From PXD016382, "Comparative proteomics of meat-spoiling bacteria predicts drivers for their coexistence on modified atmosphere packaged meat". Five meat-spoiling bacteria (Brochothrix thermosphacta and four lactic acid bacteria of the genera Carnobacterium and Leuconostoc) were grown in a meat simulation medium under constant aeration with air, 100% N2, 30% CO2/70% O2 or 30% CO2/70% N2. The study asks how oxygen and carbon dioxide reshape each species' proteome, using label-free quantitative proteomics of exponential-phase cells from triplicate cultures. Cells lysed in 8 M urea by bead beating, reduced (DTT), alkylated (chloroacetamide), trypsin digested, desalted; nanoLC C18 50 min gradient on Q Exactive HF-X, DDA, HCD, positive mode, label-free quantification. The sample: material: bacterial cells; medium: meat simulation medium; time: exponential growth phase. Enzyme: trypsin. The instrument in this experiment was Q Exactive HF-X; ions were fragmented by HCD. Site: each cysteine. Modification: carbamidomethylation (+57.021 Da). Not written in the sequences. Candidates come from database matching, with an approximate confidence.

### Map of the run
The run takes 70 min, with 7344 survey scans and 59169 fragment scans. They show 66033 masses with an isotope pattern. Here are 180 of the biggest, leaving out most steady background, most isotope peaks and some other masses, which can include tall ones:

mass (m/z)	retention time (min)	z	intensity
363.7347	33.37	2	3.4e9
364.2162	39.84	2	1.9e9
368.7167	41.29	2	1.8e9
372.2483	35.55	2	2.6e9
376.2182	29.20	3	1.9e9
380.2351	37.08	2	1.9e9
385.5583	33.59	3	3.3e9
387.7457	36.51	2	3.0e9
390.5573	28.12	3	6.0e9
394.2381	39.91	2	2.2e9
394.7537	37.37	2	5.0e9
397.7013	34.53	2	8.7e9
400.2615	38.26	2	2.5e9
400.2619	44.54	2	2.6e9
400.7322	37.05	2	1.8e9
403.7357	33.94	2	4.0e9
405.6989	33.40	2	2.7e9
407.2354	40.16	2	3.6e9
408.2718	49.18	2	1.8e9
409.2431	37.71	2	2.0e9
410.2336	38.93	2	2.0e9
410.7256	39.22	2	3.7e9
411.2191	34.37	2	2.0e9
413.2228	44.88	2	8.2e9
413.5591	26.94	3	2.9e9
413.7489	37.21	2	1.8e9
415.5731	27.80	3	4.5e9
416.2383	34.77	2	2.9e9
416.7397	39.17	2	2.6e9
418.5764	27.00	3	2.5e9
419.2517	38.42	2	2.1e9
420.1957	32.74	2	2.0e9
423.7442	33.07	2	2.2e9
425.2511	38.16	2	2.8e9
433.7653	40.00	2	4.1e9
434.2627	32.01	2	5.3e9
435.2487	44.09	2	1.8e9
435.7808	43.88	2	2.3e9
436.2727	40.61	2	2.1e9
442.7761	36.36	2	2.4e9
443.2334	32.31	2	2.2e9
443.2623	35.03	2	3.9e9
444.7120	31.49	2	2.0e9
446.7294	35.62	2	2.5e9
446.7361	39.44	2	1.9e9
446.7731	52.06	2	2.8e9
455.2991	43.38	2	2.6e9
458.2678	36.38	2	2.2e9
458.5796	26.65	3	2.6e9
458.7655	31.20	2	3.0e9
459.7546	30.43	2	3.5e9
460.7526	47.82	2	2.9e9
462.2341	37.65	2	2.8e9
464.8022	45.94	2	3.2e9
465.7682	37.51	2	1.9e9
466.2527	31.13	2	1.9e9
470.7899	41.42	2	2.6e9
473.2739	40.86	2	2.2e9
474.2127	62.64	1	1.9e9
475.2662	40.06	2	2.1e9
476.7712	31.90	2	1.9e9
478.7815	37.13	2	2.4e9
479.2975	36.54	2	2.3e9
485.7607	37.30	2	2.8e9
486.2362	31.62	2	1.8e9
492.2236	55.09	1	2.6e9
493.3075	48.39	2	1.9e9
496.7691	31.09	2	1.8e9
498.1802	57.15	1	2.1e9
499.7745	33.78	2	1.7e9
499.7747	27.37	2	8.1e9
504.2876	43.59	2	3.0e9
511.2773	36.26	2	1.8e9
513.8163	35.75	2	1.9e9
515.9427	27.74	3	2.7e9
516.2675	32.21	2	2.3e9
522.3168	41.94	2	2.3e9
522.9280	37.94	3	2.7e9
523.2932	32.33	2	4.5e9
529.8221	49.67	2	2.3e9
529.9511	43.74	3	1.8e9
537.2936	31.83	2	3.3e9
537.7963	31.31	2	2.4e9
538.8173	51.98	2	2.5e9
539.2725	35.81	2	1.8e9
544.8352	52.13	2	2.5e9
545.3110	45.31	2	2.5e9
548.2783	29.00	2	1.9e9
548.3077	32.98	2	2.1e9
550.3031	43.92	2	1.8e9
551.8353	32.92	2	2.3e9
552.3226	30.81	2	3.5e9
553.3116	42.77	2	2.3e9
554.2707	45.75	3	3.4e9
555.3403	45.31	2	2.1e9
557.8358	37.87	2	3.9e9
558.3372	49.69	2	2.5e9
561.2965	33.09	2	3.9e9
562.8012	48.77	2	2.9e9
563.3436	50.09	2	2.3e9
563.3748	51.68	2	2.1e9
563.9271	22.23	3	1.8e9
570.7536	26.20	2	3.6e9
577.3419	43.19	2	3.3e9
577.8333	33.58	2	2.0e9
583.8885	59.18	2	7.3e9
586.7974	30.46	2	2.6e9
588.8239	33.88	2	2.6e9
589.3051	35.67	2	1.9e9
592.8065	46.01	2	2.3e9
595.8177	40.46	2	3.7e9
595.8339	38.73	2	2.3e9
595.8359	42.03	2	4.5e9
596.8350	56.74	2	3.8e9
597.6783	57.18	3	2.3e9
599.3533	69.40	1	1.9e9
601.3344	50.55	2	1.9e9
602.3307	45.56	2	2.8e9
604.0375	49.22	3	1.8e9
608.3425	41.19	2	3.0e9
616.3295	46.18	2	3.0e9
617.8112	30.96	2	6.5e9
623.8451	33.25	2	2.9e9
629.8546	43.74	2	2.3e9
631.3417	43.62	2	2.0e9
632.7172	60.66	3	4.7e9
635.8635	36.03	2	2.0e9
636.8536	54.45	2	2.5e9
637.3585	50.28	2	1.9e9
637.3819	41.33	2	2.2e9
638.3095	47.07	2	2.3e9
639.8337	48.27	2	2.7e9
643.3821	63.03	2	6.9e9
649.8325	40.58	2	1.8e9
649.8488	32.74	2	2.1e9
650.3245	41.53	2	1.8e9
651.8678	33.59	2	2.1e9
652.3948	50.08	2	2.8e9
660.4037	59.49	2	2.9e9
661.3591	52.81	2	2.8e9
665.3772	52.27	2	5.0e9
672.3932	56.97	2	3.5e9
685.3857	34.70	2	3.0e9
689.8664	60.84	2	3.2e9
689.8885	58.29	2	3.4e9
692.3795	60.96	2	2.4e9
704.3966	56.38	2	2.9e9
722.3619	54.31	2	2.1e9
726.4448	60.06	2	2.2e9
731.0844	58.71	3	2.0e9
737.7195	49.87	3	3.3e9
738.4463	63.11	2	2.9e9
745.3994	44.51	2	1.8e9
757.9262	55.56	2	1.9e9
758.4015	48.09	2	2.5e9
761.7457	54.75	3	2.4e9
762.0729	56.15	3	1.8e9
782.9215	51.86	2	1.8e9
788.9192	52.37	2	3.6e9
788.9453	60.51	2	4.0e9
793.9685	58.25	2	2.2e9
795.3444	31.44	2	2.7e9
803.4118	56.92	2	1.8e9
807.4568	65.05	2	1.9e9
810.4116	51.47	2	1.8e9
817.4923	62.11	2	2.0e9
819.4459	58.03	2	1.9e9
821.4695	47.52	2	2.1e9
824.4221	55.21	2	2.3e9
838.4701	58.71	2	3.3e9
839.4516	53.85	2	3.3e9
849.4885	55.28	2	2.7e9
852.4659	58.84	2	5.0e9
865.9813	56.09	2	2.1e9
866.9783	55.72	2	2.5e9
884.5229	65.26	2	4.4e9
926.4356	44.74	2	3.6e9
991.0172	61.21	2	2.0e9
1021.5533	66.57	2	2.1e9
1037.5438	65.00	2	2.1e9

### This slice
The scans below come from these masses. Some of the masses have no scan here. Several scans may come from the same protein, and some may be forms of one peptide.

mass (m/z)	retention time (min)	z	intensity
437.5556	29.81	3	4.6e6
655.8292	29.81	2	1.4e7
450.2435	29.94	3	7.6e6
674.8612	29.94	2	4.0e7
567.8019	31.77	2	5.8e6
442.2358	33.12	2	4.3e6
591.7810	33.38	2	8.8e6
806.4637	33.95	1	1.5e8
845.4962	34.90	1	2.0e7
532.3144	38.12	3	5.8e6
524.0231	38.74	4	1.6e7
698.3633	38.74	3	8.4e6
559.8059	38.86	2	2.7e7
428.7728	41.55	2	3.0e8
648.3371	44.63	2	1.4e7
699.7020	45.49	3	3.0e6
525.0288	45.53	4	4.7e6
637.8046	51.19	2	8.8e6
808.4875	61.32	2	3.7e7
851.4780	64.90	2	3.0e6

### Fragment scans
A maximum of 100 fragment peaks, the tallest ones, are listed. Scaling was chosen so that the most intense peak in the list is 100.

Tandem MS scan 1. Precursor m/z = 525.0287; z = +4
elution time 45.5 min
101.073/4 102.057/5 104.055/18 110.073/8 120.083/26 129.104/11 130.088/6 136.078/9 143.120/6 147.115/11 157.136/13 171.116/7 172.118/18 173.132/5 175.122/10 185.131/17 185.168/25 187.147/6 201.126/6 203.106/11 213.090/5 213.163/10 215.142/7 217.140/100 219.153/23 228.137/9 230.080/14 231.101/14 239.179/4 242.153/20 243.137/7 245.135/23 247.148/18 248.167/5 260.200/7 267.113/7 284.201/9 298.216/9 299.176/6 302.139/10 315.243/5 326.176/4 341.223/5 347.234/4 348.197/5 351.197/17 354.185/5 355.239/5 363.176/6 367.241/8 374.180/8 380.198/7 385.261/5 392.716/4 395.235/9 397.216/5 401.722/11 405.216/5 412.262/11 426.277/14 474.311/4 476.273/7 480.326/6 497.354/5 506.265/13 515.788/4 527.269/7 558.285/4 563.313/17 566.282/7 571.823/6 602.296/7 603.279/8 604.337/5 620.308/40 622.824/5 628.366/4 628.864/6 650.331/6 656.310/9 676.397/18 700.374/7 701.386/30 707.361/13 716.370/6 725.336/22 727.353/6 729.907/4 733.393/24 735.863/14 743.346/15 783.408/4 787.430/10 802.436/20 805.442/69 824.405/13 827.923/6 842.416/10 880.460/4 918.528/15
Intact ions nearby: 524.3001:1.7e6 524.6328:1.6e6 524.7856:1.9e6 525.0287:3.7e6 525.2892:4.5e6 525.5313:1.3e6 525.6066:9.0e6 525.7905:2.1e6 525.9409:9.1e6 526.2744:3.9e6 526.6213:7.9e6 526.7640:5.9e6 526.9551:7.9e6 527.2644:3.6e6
Candidate peptides:
#1 VLTEALGNSFDHIHSSELK (0.90)
Peaks accounted for:
* 102.06 = imm E
* 110.07 = imm H
* 120.08 = imm F
* 129.10 = y1-H2O
* 130.09 = y1-NH3
* 147.12 = y1
* 185.17 = a2
* 213.16 = b2
* 260.20 = y2
* 563.31 = y5
* 650.33 = y11++
* 700.37 = y6
* 727.35 = y13-NH3++
* 735.86 = y13++
* 783.41 = y14-H2O++
* 827.92 = y15++
Another precursor seems to contribute: FVTPQIMGR (2+, m/z 524.79): y1 175.12, b2 247.15, b3 348.20, y4 476.27, y5 604.34, y6 701.39, y7 802.44

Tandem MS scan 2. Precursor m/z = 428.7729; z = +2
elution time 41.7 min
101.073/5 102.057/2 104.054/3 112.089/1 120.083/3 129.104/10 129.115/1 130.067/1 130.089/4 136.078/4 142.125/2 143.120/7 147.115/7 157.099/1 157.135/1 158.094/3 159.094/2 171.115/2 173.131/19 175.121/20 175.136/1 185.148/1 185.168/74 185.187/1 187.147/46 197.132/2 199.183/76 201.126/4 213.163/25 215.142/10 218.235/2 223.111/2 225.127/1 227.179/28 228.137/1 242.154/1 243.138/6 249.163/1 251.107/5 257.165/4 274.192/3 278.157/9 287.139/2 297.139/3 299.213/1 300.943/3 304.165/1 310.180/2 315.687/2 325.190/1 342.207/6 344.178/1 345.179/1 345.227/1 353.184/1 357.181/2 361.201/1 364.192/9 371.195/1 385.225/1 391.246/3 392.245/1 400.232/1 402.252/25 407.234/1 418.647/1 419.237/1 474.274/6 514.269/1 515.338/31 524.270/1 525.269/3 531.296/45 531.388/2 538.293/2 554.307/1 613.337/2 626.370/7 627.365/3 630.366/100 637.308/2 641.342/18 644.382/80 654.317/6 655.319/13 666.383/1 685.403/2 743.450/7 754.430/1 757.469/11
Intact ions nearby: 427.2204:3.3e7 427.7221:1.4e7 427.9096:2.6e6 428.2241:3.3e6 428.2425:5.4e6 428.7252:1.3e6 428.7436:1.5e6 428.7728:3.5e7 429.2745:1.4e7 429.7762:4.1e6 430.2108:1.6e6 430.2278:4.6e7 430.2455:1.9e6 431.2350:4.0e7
Candidate peptides:
#1 VIELGAVR (0.99)
Peaks accounted for:
* 102.06 = imm E
* 112.09 = imm R-NH3
* 129.12 = imm R
* 158.09 = y1-NH3
* 175.12 = y1
* 185.17 = a2
* 213.16 = b2
* 228.14 = int GAV
* 242.15 = int LGA
* 257.17 = y2-NH3
* 274.19 = y2
* 342.21 = b3
* 345.23 = y3
* 371.20 = int ELGA
* 385.23 = y4-NH3
* 402.25 = y4
* 515.34 = y5
* 626.37 = y6-H2O
* 644.38 = y6
* 757.47 = y7

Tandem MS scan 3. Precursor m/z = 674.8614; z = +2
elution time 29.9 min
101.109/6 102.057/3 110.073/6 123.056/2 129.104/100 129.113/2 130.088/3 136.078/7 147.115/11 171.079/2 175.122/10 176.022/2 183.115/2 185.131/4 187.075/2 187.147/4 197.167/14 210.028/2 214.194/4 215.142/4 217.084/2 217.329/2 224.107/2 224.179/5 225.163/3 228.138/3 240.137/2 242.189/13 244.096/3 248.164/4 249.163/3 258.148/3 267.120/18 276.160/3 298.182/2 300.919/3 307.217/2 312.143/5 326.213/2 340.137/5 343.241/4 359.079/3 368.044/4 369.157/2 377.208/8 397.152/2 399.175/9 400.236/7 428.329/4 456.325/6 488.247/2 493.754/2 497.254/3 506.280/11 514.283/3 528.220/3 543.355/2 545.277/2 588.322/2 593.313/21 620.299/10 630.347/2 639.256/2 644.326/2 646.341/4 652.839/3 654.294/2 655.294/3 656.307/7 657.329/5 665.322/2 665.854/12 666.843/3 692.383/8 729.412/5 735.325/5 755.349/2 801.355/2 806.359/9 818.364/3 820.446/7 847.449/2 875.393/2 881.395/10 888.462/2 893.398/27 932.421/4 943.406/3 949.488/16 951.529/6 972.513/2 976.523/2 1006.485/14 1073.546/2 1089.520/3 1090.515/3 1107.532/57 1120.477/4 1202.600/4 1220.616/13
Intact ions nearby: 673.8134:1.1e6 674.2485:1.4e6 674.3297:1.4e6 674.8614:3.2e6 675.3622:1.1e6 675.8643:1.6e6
Candidate peptides:
#1 KITLSADNETEK (0.99)
Peaks accounted for:
* 101.11 = a1
* 102.06 = imm E
* 129.10 = y1-H2O
* 130.09 = y1-NH3
* 147.12 = y1
* 214.19 = a2
* 224.18 = b2-H2O
* 225.16 = b2-NH3
* 242.19 = b2
* 258.15 = y2-H2O
* 276.16 = y2
* 326.21 = b3-NH3
* 343.24 = b3
* 377.21 = y3
* 428.33 = a4
* 456.33 = b4
* 488.25 = y4-H2O
* 543.36 = b5
* 620.30 = y5
* 665.85 = parent-H2O++
* 735.33 = y6
* 806.36 = y7
* 875.39 = y8-H2O
* 893.40 = y8
* 972.51 = b9
* 1006.49 = y9
* 1089.52 = y10-H2O
* 1090.52 = y10-H2O iso1
* 1107.53 = y10
* 1202.60 = b11
* 1220.62 = y11

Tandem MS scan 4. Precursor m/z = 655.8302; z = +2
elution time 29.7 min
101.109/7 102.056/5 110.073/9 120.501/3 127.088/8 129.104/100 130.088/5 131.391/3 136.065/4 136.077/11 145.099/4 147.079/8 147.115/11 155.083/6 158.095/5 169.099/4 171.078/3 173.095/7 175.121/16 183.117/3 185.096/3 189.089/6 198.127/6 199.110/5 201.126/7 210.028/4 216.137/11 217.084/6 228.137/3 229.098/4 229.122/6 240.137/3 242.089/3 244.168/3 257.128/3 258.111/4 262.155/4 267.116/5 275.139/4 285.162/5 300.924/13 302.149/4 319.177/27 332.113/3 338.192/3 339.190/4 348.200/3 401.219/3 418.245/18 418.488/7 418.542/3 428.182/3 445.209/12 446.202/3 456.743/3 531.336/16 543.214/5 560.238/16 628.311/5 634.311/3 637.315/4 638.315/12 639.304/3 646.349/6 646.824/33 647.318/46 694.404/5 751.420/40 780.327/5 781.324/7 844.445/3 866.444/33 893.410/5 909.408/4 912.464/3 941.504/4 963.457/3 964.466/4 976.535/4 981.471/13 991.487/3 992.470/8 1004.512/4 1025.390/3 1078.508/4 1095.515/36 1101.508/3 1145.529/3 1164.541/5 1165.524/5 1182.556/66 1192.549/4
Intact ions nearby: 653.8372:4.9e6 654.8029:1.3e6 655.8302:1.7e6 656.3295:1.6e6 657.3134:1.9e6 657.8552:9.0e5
Candidate peptides:
#1 KSNDDGYIVGSR (0.99)
Peaks accounted for:
* 101.11 = a1
* 136.08 = imm Y
* 158.10 = y1-NH3
* 175.12 = y1
* 198.13 = b2-H2O
* 199.11 = b2-NH3
* 216.14 = b2
* 262.16 = y2
* 302.15 = y3-NH3
* 319.18 = y3
* 339.19 = y6-NH3++
* 401.22 = y4-NH3
* 418.25 = y4
* 428.18 = b4-NH3
* 445.21 = b4
* 531.34 = y5
* 543.21 = b5-NH3
* 560.24 = b5
* 646.82 = parent-H2O++
* 647.32 = parent-NH3++
* 694.40 = y6
* 751.42 = y7
* 780.33 = b7
* 866.44 = y8
* 893.41 = b8
* 963.46 = y9-H2O
* 964.47 = y9-H2O iso1
* 981.47 = y9
* 992.47 = b9
* 1078.51 = y10-NH3
* 1095.52 = y10
* 1164.54 = y11-H2O
* 1165.52 = y11-NH3
* 1182.56 = y11

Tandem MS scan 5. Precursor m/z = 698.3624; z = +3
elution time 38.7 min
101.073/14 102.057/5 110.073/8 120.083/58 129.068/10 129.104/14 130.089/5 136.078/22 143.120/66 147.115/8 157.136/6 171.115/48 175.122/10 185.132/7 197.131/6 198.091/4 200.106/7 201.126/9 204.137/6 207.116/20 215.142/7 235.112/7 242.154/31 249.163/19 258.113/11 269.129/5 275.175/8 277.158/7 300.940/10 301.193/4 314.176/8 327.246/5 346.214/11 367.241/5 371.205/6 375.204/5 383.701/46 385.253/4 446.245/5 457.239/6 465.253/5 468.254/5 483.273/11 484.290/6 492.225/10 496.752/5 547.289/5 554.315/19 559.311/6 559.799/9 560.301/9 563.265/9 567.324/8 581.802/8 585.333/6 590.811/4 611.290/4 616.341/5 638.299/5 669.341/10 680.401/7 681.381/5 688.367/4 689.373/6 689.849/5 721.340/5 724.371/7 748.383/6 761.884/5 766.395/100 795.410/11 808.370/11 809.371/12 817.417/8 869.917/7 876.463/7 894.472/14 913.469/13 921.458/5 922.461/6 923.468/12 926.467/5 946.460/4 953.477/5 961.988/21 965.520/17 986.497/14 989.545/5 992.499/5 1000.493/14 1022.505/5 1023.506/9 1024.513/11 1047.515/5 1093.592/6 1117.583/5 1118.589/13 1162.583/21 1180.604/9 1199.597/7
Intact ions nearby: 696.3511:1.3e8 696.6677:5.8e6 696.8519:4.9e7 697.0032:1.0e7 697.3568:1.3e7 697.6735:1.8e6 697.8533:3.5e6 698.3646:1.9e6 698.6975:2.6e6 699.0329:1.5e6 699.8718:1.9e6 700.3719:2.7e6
Candidate peptides:
#1 AVAITDHSVAQSFPDAHAAGK (0.99)
Peaks accounted for:
* 101.07 = imm Q
* 110.07 = imm H
* 120.08 = imm F
* 129.07 = int AG
* 129.10 = y1-H2O
* 130.09 = y1-NH3
* 143.12 = a2
* 147.12 = y1
* 157.14 = int AI-CO
* 171.12 = b2
* 185.13 = int AI
* 197.13 = int IT-H2O
* 200.11 = int AQ
* 204.14 = y2
* 207.12 = int SF-CO
* 215.14 = int IT
* 235.11 = int SF
* 242.15 = b3
* 275.18 = y3
* 346.21 = y4
* 383.70 = y8++
* 385.25 = int VAIT
* 457.24 = y9++
* 483.27 = y5
* 492.23 = int PDAHA
* 547.29 = b11++
* 554.32 = y6
* 563.27 = int PDAHAA
* 581.80 = b12-H2O++
* 590.81 = b12++
* 669.34 = y7
* 748.38 = y8-H2O
* 761.88 = y15++
* 766.40 = y8
* 795.41 = b8
* 869.92 = y17++
* 876.46 = b9-H2O
* 894.47 = b9
* 913.47 = y9
* 926.47 = y18++
* 953.48 = y19-NH3++
* 961.99 = y19++
* 965.52 = b10
* 1000.49 = y10
* 1180.60 = b12
* 1199.60 = y12

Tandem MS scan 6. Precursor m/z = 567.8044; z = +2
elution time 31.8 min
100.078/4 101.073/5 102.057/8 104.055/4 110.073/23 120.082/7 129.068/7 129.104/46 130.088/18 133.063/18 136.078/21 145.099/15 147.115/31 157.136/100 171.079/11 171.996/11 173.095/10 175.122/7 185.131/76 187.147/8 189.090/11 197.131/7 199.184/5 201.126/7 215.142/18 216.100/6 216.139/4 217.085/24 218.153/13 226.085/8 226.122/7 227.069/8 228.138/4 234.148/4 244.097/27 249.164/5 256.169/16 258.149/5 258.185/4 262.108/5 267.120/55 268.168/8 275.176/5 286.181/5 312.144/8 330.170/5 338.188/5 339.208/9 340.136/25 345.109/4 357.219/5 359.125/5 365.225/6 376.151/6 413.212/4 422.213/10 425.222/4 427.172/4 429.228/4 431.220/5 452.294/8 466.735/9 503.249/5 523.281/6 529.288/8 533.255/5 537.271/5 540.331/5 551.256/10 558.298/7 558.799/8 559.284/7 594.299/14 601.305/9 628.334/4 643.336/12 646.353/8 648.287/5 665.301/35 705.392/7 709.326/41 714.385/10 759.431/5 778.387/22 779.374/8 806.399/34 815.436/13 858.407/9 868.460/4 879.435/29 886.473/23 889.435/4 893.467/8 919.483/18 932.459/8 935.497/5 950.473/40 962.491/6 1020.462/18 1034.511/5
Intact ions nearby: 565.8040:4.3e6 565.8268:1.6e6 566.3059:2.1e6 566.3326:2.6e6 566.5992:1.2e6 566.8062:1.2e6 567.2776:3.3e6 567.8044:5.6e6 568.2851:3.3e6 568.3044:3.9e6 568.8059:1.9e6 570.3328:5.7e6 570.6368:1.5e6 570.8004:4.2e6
Candidate peptides:
#1 ALATLNEM(ox)QK (0.99)
Peaks accounted for:
* 101.07 = imm Q
* 102.06 = imm E
* 104.06 = imm M
* 129.10 = y1-H2O
* 130.09 = y1-NH3
* 147.12 = y1
* 157.14 = a2
* 185.13 = b2
* 256.17 = b3
* 258.15 = y2-NH3
* 268.17 = int LAT-H2O
* 275.18 = y2
* 286.18 = int LAT
* 339.21 = b4-H2O
* 357.22 = b4
* 422.21 = y3
* 431.22 = y7-H2O++
* 452.29 = b5-H2O
* 466.74 = y8-H2O++
* 523.28 = y9-H2O++
* 551.26 = y4
* 558.80 = parent-H2O++
* 559.28 = parent-NH3++
* 601.31 = y5-CH4SO
* 665.30 = y5
* 714.39 = y6-CH4SO
* 778.39 = y6
* 815.44 = y7-CH4SO
* 879.44 = y7
* 886.47 = y8-CH4SO
* 932.46 = y8-H2O
* 950.47 = y8

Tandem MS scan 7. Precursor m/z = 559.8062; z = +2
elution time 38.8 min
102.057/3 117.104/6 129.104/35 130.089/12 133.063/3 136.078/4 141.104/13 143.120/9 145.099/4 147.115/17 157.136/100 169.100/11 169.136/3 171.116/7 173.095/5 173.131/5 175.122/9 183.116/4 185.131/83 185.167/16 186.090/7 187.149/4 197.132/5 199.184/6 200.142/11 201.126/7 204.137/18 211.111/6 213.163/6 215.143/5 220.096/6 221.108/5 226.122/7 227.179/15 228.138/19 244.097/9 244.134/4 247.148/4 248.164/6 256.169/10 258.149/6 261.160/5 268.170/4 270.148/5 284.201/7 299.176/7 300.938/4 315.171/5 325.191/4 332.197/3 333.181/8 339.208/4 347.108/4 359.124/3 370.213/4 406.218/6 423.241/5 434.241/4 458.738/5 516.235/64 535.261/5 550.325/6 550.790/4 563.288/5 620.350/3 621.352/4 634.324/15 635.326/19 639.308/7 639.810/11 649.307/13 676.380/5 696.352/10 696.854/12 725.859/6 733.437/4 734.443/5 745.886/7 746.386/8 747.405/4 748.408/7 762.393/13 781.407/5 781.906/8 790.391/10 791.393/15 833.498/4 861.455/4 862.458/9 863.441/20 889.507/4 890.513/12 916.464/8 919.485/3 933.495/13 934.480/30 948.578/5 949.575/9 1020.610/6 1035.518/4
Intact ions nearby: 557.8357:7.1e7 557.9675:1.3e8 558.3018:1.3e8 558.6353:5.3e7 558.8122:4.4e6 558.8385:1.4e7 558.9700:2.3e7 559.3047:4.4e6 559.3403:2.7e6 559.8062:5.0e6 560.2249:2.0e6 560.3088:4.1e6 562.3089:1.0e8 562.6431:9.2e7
Against scan 6, the neutral mass is about 16.00 Da lighter. Shared peaks include that scan's b2, b3 and y1. Shifted by that mass: that scan's y3 to 406.22, y4 to 535.26, y5 to 649.31, y6 to 762.39, y7 to 863.44.
Candidate peptides:
#1 ALATLNEMQK (0.99)
Peaks accounted for:
* 102.06 = imm E
* 129.10 = y1-H2O
* 130.09 = y1-NH3
* 147.12 = y1
* 157.14 = a2
* 185.13 = b2
* 256.17 = b3
* 258.15 = y2-NH3
* 339.21 = b4-H2O
* 406.22 = y3
* 458.74 = y8-H2O++
* 535.26 = y4
* 649.31 = y5
* 762.39 = y6
* 863.44 = y7
* 916.46 = y8-H2O
* 934.48 = y8
Another precursor seems to contribute: ALANIAESATR (2+, m/z 558.81): y1 175.12, b4 370.21, y4 434.24, y5 563.29, y6 634.32, y7 747.41, y8 861.46

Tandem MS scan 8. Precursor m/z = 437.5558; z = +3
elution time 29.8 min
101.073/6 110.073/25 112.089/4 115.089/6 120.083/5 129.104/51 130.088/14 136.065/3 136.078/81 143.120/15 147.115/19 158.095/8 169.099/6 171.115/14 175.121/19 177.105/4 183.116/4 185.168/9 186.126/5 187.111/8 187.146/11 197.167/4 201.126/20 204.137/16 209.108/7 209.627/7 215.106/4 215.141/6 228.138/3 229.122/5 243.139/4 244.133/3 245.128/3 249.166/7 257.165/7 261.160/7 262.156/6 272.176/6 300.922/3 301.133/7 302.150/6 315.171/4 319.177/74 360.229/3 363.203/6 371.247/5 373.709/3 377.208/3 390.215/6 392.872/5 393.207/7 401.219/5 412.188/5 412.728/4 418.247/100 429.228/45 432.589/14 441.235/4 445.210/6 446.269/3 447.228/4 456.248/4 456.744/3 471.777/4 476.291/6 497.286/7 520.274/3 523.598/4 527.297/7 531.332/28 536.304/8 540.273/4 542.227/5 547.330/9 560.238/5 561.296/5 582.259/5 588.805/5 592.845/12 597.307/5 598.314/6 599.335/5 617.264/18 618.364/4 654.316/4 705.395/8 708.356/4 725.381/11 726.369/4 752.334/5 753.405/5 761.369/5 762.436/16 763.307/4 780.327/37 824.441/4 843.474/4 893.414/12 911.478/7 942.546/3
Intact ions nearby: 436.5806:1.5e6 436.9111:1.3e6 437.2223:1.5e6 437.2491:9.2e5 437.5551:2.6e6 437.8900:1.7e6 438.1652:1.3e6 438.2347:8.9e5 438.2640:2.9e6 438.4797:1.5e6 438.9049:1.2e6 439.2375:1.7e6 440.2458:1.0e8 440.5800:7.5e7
Same neutral mass as scan 4, in a different charge state and at about the same time. Shared peaks include scan 4's b5, b7, b8, y1, y2, y3, y4 and y5.
Candidate peptides:
#1 KSNDDGYIVGSR (0.99)
Peaks accounted for:
* 112.09 = imm R-NH3
* 136.08 = imm Y
* 158.10 = y1-NH3
* 175.12 = y1
* 209.63 = y4++
* 244.13 = int VGS
* 245.13 = y2-NH3
* 257.17 = y5-H2O++
* 262.16 = y2
* 302.15 = y3-NH3
* 319.18 = y3
* 401.22 = y4-NH3
* 418.25 = y4
* 445.21 = b4
* 531.33 = y5
* 542.23 = b5-H2O
* 560.24 = b5
* 617.26 = b6
* 752.33 = a7
* 763.31 = b7-NH3
* 780.33 = b7
* 893.41 = b8
Another precursor seems to contribute: IGSAAITSR (2+, m/z 438.26): b2 171.12, y3 363.20, y4 476.29, y5 547.33, y6 618.36, y7 705.40

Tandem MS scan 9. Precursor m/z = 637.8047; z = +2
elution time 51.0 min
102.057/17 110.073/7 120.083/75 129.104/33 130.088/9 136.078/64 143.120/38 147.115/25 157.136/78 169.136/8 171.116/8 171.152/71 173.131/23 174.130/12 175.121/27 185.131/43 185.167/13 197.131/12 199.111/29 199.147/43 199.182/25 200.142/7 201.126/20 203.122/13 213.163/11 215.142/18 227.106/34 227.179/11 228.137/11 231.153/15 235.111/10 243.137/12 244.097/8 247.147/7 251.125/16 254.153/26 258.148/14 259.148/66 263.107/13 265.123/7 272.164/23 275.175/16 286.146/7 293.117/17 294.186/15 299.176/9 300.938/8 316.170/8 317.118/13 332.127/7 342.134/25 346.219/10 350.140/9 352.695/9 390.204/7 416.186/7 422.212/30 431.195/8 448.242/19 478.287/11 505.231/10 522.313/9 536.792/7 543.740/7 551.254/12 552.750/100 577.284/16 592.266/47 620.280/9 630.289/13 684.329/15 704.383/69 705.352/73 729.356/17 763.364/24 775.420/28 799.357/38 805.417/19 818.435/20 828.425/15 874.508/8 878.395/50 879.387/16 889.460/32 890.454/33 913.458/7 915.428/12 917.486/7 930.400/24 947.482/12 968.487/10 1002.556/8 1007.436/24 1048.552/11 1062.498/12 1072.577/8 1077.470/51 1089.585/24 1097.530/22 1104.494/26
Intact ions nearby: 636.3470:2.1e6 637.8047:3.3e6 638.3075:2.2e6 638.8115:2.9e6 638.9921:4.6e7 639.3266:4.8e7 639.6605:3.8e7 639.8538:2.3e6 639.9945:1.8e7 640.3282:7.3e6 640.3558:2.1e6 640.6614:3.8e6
Candidate peptides:
#1 GIPEDWEAAMR (0.99)
Peaks accounted for:
* 102.06 = imm E
* 143.12 = a2
* 171.12 = b2
* 175.12 = y1
* 448.24 = y4
* 543.74 = y9-H2O++
* 552.75 = y9++
* 577.28 = y5
* 763.36 = y6
* 878.40 = y7
* 1007.44 = y8
* 1104.49 = y9
Another precursor seems to contribute: VVFMDSSTDFK (2+, m/z 638.31): y1 147.12, b2 199.15, y2 294.19, b3 346.22, y6 684.33, y7 799.36, y8 930.40, y9 1077.47

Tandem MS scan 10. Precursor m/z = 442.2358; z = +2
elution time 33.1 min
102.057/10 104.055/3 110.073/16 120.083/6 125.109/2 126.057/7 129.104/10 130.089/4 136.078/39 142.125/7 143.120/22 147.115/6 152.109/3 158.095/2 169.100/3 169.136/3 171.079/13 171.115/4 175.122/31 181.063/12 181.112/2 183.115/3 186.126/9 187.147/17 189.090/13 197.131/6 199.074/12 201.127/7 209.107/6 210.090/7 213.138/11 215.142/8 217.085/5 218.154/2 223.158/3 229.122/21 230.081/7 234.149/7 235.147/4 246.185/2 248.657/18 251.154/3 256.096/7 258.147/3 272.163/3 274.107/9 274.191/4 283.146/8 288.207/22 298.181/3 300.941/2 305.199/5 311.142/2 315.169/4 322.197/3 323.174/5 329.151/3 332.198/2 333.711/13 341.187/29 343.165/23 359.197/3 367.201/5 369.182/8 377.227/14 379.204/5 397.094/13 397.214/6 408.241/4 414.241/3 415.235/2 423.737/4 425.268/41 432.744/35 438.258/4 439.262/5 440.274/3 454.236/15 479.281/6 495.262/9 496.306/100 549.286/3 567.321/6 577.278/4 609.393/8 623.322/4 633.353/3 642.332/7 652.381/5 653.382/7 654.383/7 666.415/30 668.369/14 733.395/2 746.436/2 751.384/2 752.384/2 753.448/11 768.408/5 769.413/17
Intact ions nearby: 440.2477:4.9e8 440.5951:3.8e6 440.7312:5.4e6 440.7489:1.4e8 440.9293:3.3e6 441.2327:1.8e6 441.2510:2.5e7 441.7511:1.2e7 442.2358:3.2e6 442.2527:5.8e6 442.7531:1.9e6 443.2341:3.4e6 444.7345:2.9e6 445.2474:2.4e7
Candidate peptides:
#1 DNDLHIR isolated at M+1 (0.50)
#2 something else (0.50)
Peaks accounted for:
* 110.07 = imm H
* 158.10 = y1-NH3
* 175.12 = y1
* 230.08 = b2
* 288.21 = y2
* 408.24 = y3-NH3
* 425.27 = y3
* 653.38 = y5
* 654.38 = y5 iso1

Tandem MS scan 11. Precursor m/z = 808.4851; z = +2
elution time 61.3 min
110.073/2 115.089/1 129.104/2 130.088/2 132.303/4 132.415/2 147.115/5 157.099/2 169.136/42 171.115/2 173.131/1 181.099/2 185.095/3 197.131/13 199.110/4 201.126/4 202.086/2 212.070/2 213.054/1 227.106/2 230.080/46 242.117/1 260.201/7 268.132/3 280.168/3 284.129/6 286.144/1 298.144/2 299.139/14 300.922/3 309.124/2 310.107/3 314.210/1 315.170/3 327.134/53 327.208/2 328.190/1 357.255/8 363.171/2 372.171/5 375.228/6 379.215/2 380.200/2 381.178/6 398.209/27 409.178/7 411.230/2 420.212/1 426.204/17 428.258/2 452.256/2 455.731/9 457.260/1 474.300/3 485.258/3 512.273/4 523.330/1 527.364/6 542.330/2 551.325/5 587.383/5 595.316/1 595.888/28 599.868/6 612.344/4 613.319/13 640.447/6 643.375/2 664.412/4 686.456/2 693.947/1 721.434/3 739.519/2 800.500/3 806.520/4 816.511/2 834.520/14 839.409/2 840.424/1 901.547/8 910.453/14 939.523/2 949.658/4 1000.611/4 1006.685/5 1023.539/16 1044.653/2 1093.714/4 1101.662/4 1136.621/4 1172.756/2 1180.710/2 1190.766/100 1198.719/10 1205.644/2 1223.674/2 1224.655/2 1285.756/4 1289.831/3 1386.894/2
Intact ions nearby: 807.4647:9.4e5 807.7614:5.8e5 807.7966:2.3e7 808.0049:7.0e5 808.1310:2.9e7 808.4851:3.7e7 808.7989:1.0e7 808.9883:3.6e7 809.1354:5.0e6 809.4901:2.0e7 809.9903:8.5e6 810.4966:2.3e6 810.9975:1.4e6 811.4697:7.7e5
Candidate peptides:
#1 DNPVPSGPLVLGLPIK (0.99)
Peaks accounted for:
* 129.10 = y1-H2O
* 130.09 = y1-NH3
* 147.12 = y1
* 157.10 = int PS-CO
* 169.14 = int PV-CO
* 171.12 = int LG
* 185.10 = int PS
* 197.13 = int PV
* 202.09 = a2
* 212.07 = b2-H2O
* 213.05 = b2-NH3
* 230.08 = b2
* 242.12 = int PSG
* 260.20 = y2
* 299.14 = a3
* 309.12 = b3-H2O
* 310.11 = b3-NH3
* 327.13 = b3
* 357.26 = y3
* 398.21 = a4
* 409.18 = b4-NH3
* 426.20 = b4
* 452.26 = int PSGPL
* 527.36 = y5
* 551.33 = int PSGPLV
* 595.89 = y12++
* 640.45 = y6
* 693.95 = y14++
* 739.52 = y7
* 949.66 = y9
* 1006.69 = y10
* 1093.71 = y11
* 1172.76 = y12-H2O
* 1190.77 = y12
* 1289.83 = y13
* 1386.89 = y14

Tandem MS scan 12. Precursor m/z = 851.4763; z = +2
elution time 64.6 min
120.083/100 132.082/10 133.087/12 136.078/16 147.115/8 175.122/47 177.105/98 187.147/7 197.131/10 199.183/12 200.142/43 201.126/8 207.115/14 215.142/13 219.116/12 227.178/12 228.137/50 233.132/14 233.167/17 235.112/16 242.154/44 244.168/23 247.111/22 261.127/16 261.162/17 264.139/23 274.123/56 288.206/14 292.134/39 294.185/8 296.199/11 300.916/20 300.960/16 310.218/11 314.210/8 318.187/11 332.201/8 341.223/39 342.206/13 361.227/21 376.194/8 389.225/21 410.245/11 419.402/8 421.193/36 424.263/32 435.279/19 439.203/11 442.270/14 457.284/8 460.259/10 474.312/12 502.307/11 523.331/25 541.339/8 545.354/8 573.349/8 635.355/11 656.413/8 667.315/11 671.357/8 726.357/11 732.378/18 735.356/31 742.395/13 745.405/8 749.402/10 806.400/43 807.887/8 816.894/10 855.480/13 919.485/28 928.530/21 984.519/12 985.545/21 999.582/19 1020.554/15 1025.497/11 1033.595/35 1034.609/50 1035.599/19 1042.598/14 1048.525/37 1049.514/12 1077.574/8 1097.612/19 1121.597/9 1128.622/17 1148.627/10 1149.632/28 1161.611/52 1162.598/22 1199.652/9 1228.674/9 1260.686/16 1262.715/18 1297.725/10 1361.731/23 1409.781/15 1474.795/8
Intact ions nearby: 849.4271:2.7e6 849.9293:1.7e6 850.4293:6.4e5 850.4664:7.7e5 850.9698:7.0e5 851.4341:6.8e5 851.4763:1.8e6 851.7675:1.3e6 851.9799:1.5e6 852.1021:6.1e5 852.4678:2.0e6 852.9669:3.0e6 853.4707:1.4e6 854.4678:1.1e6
Candidate peptides:
#1 NLLTVLELANEM(ox)VAR (0.99)
Peaks accounted for:
* 175.12 = y1
* 200.14 = a2
* 228.14 = b2
* 296.20 = int LTV-H2O
* 314.21 = int LTV
* 341.22 = b3
* 424.26 = b4-H2O
* 442.27 = b4
* 523.33 = b5-H2O
* 541.34 = b5
* 671.36 = y6-CH4SO
* 735.36 = y6
* 742.40 = y7-CH4SO
* 806.40 = y7
* 855.48 = y8-CH4SO
* 919.49 = y8
* 984.52 = y9-CH4SO
* 1048.53 = y9
* 1097.61 = y10-CH4SO
* 1161.61 = y10
* 1260.69 = y11
* 1297.73 = y12-CH4SO
* 1361.73 = y12
Another precursor seems to contribute: LLDYAEAGDNIGALLR (2+, m/z 852.46): b2 227.18, y2 288.21, b3 342.21, y9 928.53, y11 1128.62, y12 1199.65

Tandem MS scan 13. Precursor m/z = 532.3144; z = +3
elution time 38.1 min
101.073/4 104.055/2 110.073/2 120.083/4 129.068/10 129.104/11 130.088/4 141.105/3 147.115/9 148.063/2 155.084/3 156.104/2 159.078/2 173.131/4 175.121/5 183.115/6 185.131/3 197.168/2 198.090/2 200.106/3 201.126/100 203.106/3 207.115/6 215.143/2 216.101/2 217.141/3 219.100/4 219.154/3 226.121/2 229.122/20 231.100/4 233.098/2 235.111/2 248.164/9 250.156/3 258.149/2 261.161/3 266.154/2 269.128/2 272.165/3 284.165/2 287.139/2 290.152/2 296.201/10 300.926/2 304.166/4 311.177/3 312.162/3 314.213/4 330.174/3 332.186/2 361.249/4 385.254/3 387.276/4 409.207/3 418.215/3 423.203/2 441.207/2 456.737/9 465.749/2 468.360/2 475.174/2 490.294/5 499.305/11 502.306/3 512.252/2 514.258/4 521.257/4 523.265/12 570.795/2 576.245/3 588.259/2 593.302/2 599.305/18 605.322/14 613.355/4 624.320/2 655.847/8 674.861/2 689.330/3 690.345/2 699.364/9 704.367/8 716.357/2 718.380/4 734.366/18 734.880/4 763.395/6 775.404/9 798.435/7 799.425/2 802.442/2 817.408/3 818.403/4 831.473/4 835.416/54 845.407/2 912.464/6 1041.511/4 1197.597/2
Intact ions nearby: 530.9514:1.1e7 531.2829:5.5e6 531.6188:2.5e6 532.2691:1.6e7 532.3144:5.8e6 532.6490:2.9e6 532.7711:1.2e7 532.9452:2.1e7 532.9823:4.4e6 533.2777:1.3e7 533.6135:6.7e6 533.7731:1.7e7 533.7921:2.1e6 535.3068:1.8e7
Candidate peptides:
#1 KILINSQGGANPLNR (0.90)
Peaks accounted for:
* 101.07 = imm Q
* 175.12 = y1
* 250.16 = y4++
* 468.36 = b4
* 499.31 = y4
* 613.36 = y5
* 798.44 = y8
Another precursor seems to contribute: AGASLGVEHASDDVIR (3+, m/z 532.94): b2 129.07, b3 200.11, b4 287.14, y3 387.28, y4 502.31, y6 704.37, y7 775.40, y8 912.46, y9 1041.51, y11 1197.60

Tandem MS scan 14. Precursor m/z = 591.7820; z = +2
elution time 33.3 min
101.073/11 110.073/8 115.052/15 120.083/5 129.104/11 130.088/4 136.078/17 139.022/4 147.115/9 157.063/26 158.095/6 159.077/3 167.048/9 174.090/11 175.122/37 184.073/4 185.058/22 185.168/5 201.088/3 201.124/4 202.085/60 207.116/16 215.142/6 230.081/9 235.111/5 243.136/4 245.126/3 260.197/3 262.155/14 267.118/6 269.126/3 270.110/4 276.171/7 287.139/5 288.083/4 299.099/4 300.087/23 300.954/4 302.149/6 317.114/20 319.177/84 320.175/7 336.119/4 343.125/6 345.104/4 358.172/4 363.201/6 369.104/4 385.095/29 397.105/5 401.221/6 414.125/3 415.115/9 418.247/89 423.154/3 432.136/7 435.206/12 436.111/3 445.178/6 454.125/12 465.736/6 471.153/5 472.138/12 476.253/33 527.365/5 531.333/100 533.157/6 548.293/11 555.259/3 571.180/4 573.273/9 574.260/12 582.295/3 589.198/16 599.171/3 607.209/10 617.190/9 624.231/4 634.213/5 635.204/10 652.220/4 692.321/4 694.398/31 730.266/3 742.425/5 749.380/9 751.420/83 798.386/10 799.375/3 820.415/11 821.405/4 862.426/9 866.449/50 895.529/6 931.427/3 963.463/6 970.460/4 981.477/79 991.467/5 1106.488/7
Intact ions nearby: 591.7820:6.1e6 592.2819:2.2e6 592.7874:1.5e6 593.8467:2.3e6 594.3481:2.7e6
Against scan 8, the neutral mass is about 128.10 Da lighter. Recurring here: scan 8's y1, y2, y3, y4 and y5. Moved by the same mass: that scan's b4 to 317.11 (b3 here).
Candidate peptides:
#1 SNDDGYIVGSR (0.99)
Peaks accounted for:
* 136.08 = imm Y
* 158.10 = y1-NH3
* 174.09 = a2
* 175.12 = y1
* 184.07 = b2-H2O
* 185.06 = b2-NH3
* 202.09 = b2
* 230.08 = int ND
* 245.13 = y2-NH3
* 262.16 = y2
* 299.10 = b3-H2O
* 300.09 = b3-NH3
* 302.15 = y3-NH3
* 317.11 = b3
* 319.18 = y3
* 401.22 = y4-NH3
* 415.12 = b4-NH3
* 418.25 = y4
* 471.15 = b5-H2O
* 472.14 = b5-NH3
* 531.33 = y5
* 634.21 = b6-H2O
* 635.20 = b6-NH3
* 694.40 = y6
* 751.42 = y7
* 866.45 = y8
* 963.46 = y9-H2O
* 981.48 = y9

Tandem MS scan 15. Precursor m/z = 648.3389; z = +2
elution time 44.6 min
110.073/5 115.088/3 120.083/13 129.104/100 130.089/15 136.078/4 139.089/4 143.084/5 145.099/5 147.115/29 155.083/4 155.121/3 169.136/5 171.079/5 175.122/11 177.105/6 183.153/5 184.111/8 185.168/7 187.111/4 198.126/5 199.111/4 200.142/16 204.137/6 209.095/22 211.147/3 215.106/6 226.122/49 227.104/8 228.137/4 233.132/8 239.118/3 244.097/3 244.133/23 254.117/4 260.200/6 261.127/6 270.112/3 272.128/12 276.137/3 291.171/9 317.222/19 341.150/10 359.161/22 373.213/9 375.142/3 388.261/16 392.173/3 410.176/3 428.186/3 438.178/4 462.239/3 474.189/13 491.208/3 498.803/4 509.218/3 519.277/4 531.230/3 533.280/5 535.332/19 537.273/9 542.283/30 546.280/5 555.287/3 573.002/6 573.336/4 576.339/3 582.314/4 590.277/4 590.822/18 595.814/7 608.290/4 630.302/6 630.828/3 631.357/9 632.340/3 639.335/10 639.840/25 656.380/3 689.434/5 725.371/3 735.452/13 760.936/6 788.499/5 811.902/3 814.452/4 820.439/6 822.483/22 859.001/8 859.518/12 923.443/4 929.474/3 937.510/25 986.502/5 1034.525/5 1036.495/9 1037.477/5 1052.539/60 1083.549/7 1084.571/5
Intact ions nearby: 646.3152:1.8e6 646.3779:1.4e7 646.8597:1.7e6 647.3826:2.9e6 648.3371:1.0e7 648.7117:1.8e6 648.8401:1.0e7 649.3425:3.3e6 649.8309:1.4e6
Candidate peptides:
#1 DKDDSSIFAGIK (0.99)
Peaks accounted for:
* 120.08 = imm F
* 129.10 = y1-H2O
* 130.09 = y1-NH3
* 147.12 = y1
* 226.12 = b2-H2O
* 227.10 = b2-NH3
* 244.13 = b2
* 260.20 = y2
* 276.14 = int FAG
* 317.22 = y3
* 341.15 = b3-H2O
* 359.16 = b3
* 388.26 = y4
* 474.19 = b4
* 535.33 = y5
* 582.31 = y11-NH3++
* 590.82 = y11++
* 639.34 = parent-H2O++
* 735.45 = y7
* 822.48 = y8
* 937.51 = y9
* 1034.53 = y10-H2O
* 1052.54 = y10

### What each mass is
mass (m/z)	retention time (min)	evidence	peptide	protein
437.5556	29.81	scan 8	KSNDDGYIVGSR	polC
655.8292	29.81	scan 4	KSNDDGYIVGSR	polC
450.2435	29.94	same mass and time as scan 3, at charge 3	KITLSADNETEK	polC
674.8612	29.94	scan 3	KITLSADNETEK	polC
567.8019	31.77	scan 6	ALATLNEM(ox)QK	polC
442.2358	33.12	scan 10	DNDLHIR isolated at M+1 (only a guess)	polC, if the peptide is right
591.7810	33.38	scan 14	SNDDGYIVGSR	polC
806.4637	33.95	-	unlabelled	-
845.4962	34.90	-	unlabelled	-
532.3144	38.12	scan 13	KILINSQGGANPLNR	polC
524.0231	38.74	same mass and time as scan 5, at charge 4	AVAITDHSVAQSFPDAHAAGK	polC
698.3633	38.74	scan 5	AVAITDHSVAQSFPDAHAAGK	polC
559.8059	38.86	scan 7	ALATLNEMQK	polC
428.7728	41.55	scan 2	VIELGAVR	polC
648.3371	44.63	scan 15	DKDDSSIFAGIK	polC
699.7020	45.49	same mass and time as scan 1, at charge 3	VLTEALGNSFDHIHSSELK	polC
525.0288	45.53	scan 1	VLTEALGNSFDHIHSSELK	polC
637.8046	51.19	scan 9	GIPEDWEAAMR	polC
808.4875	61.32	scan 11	DNPVPSGPLVLGLPIK	polC
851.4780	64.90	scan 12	NLLTVLELANEM(ox)VAR	polC

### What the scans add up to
- Scans 1, 2, 3, 4, 5, 6, 7, 8, 9, 11, 12, 13, 14 and 15: 12 peptides of DNA polymerase III PolC-type (polC, A0A1D2JQL0). These scans cover residues 63-81, 127-138, 192-201, 209-224, 282-293, 368-388, 440-447, 751-765, 877-888, 1237-1247 and 1336-1350 of its 1439 residues. Scan 10 may belong here too.